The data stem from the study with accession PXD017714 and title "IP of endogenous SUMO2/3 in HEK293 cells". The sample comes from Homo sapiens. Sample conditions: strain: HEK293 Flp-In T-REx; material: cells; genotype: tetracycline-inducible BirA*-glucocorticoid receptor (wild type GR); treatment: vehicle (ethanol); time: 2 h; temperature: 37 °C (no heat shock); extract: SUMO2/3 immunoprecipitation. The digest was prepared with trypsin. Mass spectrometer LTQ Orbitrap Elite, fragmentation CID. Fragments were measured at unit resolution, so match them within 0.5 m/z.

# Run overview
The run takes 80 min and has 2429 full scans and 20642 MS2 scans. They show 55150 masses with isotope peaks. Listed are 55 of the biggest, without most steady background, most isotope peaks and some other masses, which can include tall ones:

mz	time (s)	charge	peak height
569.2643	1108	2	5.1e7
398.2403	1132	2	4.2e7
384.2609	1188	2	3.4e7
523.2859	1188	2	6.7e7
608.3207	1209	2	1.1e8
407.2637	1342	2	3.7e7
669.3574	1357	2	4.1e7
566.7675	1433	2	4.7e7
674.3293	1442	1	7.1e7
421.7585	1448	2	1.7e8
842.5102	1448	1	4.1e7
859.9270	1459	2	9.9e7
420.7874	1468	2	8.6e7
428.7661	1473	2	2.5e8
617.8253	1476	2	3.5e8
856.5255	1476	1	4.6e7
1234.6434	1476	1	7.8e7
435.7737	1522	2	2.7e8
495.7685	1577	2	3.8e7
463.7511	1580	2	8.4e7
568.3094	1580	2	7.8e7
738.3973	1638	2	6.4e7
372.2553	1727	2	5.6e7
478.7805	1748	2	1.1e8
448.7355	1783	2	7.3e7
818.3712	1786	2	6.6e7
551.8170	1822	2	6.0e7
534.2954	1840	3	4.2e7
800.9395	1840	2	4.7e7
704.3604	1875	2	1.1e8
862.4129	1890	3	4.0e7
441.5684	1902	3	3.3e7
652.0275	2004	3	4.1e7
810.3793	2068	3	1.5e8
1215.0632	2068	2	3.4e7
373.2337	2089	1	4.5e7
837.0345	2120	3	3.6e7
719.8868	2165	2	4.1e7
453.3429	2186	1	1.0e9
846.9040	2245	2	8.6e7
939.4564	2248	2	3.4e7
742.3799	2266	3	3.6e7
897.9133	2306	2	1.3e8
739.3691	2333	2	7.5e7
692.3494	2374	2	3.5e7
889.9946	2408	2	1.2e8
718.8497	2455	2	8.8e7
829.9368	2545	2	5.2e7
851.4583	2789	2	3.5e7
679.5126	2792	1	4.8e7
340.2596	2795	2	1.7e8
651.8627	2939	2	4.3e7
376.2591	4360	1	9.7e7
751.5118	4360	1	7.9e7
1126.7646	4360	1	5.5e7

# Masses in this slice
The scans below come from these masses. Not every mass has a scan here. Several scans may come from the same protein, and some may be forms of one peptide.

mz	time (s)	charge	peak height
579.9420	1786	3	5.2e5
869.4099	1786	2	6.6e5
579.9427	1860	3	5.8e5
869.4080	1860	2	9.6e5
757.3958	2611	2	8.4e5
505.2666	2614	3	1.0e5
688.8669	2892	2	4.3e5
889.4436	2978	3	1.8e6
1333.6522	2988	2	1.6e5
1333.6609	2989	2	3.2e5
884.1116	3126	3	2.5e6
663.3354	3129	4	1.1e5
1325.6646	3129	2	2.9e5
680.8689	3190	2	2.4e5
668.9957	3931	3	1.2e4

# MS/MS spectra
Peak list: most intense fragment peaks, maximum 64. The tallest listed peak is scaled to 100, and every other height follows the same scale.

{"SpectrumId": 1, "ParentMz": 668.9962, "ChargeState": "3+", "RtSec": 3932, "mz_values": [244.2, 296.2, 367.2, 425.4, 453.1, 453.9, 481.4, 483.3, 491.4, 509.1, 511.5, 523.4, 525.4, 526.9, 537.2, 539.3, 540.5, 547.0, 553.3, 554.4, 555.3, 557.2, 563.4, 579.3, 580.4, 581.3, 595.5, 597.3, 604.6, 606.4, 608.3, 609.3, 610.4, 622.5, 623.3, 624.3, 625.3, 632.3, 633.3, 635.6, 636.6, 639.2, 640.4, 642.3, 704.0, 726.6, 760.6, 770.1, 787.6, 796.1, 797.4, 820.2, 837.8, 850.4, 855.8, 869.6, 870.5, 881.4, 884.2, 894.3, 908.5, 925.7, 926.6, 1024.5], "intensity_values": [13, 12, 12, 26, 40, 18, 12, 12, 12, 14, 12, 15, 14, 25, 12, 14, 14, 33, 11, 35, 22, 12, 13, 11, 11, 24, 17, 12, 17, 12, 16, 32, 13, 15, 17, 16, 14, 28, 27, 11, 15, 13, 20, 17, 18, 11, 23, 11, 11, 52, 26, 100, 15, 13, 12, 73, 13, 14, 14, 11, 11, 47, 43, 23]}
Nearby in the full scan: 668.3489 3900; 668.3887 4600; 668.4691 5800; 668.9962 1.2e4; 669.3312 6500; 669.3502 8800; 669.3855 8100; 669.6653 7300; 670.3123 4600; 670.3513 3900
Ions assigned:
y2 244.2
y4 554.4
y6 797.4
y7 925.7
y8 1024.5
y11++ 704.0
y12++ 760.6
y13++ 796.1
y14++ 869.6
b8 850.4
b9++ 491.4
b13++ 726.6
b15++ 881.4
b6-H2O 581.3
Best match: GPLM(+15.99)ALNHMVQQDYFPK
ID confidence: 99%

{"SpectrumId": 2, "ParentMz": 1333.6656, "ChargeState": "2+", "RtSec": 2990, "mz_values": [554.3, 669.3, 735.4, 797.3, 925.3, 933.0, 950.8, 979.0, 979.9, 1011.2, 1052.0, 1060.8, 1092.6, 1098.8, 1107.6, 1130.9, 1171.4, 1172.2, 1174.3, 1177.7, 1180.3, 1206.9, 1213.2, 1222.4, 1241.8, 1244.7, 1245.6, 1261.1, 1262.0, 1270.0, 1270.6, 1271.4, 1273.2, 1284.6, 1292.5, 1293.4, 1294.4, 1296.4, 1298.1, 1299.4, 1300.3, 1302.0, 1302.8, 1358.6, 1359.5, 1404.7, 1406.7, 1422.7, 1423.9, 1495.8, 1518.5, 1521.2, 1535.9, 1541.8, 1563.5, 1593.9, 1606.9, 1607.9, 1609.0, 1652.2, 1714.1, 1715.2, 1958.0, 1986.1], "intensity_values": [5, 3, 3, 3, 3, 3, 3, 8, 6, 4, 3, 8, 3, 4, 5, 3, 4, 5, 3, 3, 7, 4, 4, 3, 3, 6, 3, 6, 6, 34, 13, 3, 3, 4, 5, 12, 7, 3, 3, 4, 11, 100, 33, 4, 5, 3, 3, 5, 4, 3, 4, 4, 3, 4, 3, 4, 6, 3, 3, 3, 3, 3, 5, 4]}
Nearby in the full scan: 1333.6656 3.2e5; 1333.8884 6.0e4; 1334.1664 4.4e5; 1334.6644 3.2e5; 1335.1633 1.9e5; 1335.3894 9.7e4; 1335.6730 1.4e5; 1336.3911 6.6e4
Ions assigned:
y4 554.3
y5 669.3
y6 797.3
y11 1422.7
y12 1535.9
y13 1606.9
y18++ 1092.6
y21++ 1241.8
b10 1060.8
b12 1244.7
b13 1358.6
b14 1495.8
y11-H2O 1404.7
b12 isotope 1245.6
y13 isotope 1607.9
Best match: AIANLYGPLM(+15.99)ALNHM(+15.99)VQQDYFPK
ID confidence: 90%

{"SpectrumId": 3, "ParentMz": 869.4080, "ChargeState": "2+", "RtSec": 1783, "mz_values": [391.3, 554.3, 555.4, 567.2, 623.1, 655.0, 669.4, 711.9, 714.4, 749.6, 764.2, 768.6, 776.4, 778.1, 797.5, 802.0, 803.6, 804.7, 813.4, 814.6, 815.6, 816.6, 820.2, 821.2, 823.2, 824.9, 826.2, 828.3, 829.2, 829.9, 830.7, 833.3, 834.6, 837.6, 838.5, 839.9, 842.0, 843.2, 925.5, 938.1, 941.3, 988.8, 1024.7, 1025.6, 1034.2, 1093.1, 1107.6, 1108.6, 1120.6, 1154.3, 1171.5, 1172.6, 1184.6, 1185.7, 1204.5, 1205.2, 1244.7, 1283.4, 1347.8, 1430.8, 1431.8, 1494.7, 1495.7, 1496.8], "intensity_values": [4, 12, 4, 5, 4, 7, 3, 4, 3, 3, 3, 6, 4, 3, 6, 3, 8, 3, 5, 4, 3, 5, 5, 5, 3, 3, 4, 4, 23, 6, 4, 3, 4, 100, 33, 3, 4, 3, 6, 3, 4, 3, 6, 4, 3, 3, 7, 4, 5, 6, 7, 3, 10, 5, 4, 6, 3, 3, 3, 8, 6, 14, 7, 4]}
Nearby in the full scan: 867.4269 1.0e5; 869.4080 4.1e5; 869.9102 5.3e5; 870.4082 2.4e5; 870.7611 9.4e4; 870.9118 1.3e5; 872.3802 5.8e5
Relative to scan 1, this peptide measures about 267.17 Da lighter. Shared peaks include that scan's y4, y6 and y7.
Ions assigned:
y3 391.3
y4 554.3
y5 669.4
y6 797.5
y7 925.5
y9 1171.5
b5 567.2
b6 714.4
b7 813.4
b10 1184.6
b12 1494.7
y4 isotope 555.4
y9 isotope 1172.6
b10 isotope 1185.7
b12 isotope 1495.7
Best match: MALNHM(+15.99)VQQDYFPK
ID confidence: 99%

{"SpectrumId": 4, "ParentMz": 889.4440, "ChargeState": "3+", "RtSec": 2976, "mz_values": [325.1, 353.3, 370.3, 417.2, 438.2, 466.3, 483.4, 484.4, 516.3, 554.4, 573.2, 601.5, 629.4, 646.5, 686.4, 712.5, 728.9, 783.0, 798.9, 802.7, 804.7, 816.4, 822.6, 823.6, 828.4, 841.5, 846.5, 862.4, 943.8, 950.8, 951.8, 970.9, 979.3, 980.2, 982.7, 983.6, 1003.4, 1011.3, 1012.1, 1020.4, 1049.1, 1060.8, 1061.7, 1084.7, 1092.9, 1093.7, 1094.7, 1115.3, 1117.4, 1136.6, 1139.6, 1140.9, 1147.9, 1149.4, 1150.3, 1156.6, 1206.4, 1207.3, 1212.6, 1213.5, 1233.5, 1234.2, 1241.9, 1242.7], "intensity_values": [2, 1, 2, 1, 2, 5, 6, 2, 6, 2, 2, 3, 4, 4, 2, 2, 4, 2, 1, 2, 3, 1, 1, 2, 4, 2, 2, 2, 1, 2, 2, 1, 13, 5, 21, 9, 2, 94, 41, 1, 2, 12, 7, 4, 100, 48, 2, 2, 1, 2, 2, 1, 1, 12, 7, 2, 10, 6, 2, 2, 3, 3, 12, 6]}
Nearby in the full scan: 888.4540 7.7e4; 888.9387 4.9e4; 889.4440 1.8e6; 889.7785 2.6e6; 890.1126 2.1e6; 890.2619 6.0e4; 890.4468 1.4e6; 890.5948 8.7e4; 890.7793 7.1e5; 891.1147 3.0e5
The same neutral mass as scan 2, in a different charge state and at about the same time. The peaks in common include that scan's b10, y4, y18++ and y21++.
Ions assigned:
y4 554.4
y16++ 982.7
y17++ 1011.3
y18++ 1092.9
y18+++ 728.9
y19++ 1149.4
y20++ 1206.4
y21++ 1241.9
y21+++ 828.4
b4 370.3
b5 483.4
b6 646.5
b10 1060.8
b5-NH3 466.3
b6-NH3 629.4
b7-NH3 686.4
b5 isotope 484.4
b10 isotope 1061.7
Best match: AIANLYGPLM(+15.99)ALNHM(+15.99)VQQDYFPK
ID confidence: 90%

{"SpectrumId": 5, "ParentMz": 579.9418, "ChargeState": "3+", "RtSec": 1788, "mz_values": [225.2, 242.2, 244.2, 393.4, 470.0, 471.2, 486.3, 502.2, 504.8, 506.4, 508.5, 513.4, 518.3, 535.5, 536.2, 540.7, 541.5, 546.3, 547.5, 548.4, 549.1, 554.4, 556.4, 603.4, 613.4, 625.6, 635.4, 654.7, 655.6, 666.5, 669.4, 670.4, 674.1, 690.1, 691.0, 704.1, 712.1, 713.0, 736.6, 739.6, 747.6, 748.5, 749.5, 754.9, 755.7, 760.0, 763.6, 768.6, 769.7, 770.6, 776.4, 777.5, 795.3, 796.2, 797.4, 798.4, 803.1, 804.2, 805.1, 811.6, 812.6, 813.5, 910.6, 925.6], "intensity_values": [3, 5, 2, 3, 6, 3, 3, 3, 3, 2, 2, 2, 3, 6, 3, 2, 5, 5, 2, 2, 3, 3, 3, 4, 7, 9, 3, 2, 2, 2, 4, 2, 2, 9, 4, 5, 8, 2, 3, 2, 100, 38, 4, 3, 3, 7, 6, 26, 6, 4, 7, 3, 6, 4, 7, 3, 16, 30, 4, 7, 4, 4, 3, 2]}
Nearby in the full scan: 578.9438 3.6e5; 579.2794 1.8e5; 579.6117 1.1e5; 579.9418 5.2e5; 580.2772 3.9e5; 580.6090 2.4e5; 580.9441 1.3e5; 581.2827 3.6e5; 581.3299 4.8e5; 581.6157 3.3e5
The same neutral mass as scan 3, in a different charge state and at about the same time. Shared peaks include that scan's y4, y5, y6 and y7.
Ions assigned:
y2 244.2
y4 554.4
y5 669.4
y6 797.4
y7 925.6
y12++ 768.6
y13++ 804.2
b12++ 747.6
y5 isotope 670.4
y6 isotope 798.4
Best match: MALNHM(+15.99)VQQDYFPK
ID confidence: 98%

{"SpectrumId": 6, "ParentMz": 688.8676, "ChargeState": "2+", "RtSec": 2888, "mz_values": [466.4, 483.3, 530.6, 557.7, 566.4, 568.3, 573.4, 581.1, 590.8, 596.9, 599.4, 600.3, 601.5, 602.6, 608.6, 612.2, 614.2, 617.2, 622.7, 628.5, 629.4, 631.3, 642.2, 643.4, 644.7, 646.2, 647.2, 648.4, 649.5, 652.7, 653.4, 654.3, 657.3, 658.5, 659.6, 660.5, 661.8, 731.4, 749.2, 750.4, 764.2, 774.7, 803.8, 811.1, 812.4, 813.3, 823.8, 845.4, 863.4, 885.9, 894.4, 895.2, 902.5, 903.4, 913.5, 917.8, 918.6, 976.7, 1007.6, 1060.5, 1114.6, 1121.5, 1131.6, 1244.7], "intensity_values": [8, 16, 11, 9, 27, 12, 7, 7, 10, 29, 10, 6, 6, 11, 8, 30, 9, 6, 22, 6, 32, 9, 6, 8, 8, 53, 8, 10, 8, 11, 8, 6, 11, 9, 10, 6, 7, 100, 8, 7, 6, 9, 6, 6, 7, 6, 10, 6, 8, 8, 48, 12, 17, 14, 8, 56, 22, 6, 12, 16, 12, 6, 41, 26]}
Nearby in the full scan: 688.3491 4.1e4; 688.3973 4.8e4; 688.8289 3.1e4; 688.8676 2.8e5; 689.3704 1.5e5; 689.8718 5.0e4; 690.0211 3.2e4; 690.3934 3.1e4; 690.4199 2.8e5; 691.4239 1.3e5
Compared with scan 4, this peptide measures about 1289.59 Da lighter. Recurring here: scan 4's b5, b6 and b10.
Ions assigned:
y7 731.4
y8 894.4
y9 1007.6
y10 1121.5
b5 483.3
b6 646.2
b9 913.5
b10 1060.5
b11 1131.6
b12 1244.7
b5-NH3 466.4
b6-H2O 628.5
b6-NH3 629.4
b11-NH3 1114.6
b6 isotope 647.2
Best match: AIANLYGPLM(+15.99)ALN
ID confidence: 99%

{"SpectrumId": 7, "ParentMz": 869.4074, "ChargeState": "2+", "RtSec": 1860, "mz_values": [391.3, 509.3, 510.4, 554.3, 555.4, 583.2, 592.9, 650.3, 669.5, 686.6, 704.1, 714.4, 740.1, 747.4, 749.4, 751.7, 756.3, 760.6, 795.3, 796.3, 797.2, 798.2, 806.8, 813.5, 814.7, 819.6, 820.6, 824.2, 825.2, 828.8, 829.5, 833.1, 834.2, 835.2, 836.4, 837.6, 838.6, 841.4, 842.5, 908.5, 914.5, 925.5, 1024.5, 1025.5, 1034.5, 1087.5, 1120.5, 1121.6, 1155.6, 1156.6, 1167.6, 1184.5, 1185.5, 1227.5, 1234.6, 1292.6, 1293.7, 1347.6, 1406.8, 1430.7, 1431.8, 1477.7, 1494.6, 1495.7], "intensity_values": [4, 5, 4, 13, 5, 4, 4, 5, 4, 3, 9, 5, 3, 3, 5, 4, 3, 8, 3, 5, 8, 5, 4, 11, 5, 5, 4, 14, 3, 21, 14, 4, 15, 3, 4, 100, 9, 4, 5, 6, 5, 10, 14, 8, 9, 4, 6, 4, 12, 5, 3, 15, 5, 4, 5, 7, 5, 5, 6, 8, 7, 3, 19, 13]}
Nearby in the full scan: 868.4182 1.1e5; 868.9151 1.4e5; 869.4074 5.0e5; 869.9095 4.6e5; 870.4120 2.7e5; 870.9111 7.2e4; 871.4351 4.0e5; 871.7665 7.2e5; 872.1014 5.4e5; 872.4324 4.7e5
The same precursor as scan 3. A modification may sit on another residue here, which would move the fragments between the two sites. The peaks in common include scan 3's b7, b10, b12, y3, y4, y5, y6 and y7.
Ions assigned:
y3 391.3
y4 554.3
y5 669.5
y6 797.2
y7 925.5
y8 1024.5
y9 1155.6
y10 1292.6
y11 1406.8
y11++ 704.1
y12++ 760.6
b5 583.2
b6 714.4
b7 813.5
b10 1184.5
b11 1347.6
b12 1494.6
y7-NH3 908.5
b7-H2O 795.3
b10-NH3 1167.6
y6 isotope 798.2
b7 isotope 814.7
y8 isotope 1025.5
b10 isotope 1185.5
y10 isotope 1293.7
b12 isotope 1495.7
Best match: M(+15.99)ALNHMVQQDYFPK
ID confidence: 99%

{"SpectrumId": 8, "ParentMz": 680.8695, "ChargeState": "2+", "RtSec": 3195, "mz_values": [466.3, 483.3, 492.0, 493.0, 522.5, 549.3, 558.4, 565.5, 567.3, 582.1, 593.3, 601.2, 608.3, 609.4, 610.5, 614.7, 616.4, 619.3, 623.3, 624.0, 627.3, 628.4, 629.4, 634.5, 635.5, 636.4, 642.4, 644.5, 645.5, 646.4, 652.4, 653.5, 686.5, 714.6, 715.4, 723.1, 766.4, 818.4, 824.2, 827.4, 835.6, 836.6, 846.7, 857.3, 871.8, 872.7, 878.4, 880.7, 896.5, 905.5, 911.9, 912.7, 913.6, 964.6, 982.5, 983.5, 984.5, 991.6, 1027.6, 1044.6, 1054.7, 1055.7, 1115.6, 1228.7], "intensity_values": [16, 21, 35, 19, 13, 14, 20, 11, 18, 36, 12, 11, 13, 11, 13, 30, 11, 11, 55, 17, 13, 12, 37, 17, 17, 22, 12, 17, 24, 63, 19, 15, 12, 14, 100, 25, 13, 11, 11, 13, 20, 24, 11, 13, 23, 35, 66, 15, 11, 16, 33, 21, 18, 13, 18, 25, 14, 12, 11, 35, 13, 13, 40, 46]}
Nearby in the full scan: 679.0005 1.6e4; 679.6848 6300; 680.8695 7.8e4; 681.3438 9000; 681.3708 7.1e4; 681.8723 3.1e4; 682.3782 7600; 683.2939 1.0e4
Compared with scan 6, this peptide measures about 16.00 Da lighter. Shared peaks include scan 6's b5 and b6. Shifted by that mass: that scan's b10 to 1044.6, b11 to 1115.6, b12 to 1228.7, y7 to 715.4, y8 to 878.4.
Ions assigned:
y7 715.4
y8 878.4
y9 991.6
b5 483.3
b6 646.4
b10 1044.6
b11 1115.6
b12 1228.7
b5-NH3 466.3
b9-NH3 896.5
b10-NH3 1027.6
Best match: AIANLYGPLMALN
ID confidence: 99%

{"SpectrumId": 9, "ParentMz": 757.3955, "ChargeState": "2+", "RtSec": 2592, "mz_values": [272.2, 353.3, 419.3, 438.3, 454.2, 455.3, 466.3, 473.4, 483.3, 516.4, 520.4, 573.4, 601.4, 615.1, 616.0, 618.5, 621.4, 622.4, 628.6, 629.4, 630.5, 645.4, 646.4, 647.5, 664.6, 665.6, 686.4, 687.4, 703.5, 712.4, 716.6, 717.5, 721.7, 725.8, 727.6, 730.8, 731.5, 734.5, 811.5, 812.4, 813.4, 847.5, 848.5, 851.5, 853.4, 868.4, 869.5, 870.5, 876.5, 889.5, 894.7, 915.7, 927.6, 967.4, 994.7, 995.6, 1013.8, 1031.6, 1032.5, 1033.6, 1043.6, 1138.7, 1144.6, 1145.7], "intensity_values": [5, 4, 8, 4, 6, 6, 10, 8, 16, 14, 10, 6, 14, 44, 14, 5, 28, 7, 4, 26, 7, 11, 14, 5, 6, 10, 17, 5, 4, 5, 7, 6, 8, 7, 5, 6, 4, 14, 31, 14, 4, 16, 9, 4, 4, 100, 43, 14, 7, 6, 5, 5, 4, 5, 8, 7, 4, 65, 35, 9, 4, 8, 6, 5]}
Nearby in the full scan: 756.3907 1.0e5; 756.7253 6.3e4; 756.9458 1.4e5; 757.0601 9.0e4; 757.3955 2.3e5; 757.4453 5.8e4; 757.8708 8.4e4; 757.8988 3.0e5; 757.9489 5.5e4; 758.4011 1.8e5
Relative to scan 6, the neutral mass is about 137.06 Da heavier. Recurring here: scan 6's b5 and b6. Moved by the same mass: that scan's y7 to 868.4 (y8 here), y8 to 1031.6 (y9 here), y9 to 1144.6 (y10 here).
Ions assigned:
y4 454.2
y5 601.4
y7 811.5
y8 868.4
y9 1031.6
y9++ 516.4
y10 1144.6
y12++ 665.6
b5 483.3
b6 646.4
b7 703.5
y8-NH3 851.5
b4-NH3 353.3
b5-NH3 466.3
b6-NH3 629.4
b7-NH3 686.4
b10-NH3 1043.6
a5 455.3
a6 618.5
b6-NH3 isotope 630.5
b6 isotope 647.5
b7-NH3 isotope 687.4
y7 isotope 812.4
y8 isotope 869.5
y9 isotope 1032.5
Best match: AIANLYGPLM(+15.99)ALNH
ID confidence: 99%

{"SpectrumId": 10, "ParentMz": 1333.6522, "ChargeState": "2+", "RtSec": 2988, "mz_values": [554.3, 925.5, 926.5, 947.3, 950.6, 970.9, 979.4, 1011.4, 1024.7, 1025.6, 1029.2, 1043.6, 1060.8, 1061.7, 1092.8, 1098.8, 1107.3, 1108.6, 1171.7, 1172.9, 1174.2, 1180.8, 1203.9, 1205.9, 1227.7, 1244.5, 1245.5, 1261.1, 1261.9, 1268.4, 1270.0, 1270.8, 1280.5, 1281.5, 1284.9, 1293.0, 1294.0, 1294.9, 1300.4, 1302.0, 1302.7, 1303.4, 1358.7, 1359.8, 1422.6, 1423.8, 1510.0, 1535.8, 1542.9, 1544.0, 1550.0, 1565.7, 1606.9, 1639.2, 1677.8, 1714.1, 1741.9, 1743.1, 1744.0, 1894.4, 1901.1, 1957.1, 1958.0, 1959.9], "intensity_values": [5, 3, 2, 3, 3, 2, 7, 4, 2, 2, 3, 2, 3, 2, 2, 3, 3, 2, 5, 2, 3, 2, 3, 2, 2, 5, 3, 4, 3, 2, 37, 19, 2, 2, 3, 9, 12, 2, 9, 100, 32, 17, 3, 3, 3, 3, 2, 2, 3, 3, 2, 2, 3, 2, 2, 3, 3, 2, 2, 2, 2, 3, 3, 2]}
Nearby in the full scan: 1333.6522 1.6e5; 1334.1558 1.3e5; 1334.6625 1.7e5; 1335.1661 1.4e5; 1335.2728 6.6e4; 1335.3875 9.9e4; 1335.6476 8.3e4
Same precursor as scan 2 and at about the same time. Recurring here: that scan's b12, b13, y4, y11, y12 and y13.
Ions assigned:
y4 554.3
y7 925.5
y9 1171.7
y11 1422.6
y12 1535.8
y13 1606.9
b12 1244.5
b13 1358.7
b16 1741.9
b10-NH3 1043.6
b12-NH3 1227.7
y7 isotope 926.5
y9 isotope 1172.9
b12 isotope 1245.5
b13 isotope 1359.8
y11 isotope 1423.8
b16 isotope 1743.1
Best match: AIANLYGPLM(+15.99)ALNHM(+15.99)VQQDYFPK
ID confidence: 90%

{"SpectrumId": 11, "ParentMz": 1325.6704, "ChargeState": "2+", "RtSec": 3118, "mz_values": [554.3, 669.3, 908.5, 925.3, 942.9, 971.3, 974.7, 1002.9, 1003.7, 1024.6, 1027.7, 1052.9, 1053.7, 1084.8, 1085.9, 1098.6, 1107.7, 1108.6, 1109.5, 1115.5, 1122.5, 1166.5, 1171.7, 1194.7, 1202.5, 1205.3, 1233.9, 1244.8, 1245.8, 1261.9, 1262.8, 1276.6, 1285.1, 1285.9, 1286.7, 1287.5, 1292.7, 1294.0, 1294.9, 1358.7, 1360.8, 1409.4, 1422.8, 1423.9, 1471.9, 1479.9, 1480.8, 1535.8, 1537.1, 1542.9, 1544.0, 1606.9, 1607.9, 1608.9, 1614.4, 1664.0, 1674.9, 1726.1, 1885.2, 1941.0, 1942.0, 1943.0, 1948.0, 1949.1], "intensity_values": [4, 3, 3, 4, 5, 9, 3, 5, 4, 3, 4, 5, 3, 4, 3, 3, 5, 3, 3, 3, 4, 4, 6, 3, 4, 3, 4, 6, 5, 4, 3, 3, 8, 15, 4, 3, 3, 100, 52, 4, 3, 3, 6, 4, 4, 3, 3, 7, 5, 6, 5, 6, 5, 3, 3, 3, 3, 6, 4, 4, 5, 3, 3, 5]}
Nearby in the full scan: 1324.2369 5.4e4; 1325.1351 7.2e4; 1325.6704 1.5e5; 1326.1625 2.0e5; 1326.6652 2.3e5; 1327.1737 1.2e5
Against scan 10, the neutral mass is about 15.96 Da lighter. Shared peaks include that scan's y4, y9, y11, y12 and y13. Moved by the same mass: that scan's b16 to 1726.1.
Ions assigned:
y4 554.3
y5 669.3
y8 1024.6
y9 1171.7
y11 1422.8
y12 1535.8
y13 1606.9
y16 1948.0
y16++ 974.7
y18++ 1084.8
y21++ 1233.9
b11 1115.5
b14 1479.9
b16 1726.1
y7-NH3 908.5
b10-NH3 1027.7
b11-NH3 1098.6
y11 isotope 1423.9
b14 isotope 1480.8
y13 isotope 1607.9
Best match: AIANLYGPLMALNHM(+15.99)VQQDYFPK
ID confidence: 90%

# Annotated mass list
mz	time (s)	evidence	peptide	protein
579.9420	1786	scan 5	MALNHM(+15.99)VQQDYFPK	RANGAP1
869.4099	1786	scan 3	MALNHM(+15.99)VQQDYFPK	RANGAP1
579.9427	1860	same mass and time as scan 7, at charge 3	M(+15.99)ALNHMVQQDYFPK	RANGAP1
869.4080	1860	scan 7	M(+15.99)ALNHMVQQDYFPK	RANGAP1
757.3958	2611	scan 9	AIANLYGPLM(+15.99)ALNH	RANGAP1
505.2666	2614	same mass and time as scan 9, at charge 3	AIANLYGPLM(+15.99)ALNH	RANGAP1
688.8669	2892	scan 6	AIANLYGPLM(+15.99)ALN	RANGAP1
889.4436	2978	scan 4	AIANLYGPLM(+15.99)ALNHM(+15.99)VQQDYFPK	RANGAP1
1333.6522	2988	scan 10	AIANLYGPLM(+15.99)ALNHM(+15.99)VQQDYFPK	RANGAP1
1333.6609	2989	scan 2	AIANLYGPLM(+15.99)ALNHM(+15.99)VQQDYFPK	RANGAP1
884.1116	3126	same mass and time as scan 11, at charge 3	AIANLYGPLMALNHM(+15.99)VQQDYFPK	RANGAP1
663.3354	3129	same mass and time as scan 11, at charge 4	AIANLYGPLMALNHM(+15.99)VQQDYFPK	RANGAP1
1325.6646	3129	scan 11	AIANLYGPLMALNHM(+15.99)VQQDYFPK	RANGAP1
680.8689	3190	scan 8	AIANLYGPLMALN	RANGAP1
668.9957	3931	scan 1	GPLM(+15.99)ALNHMVQQDYFPK	RANGAP1

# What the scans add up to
- Scans 1, 2, 3, 4, 5, 6, 7, 8, 9, 10 and 11: 5 peptides of Ran GTPase-activating protein 1 (RANGAP1, P46060). These scans cover residues 531-553 of its 587 residues.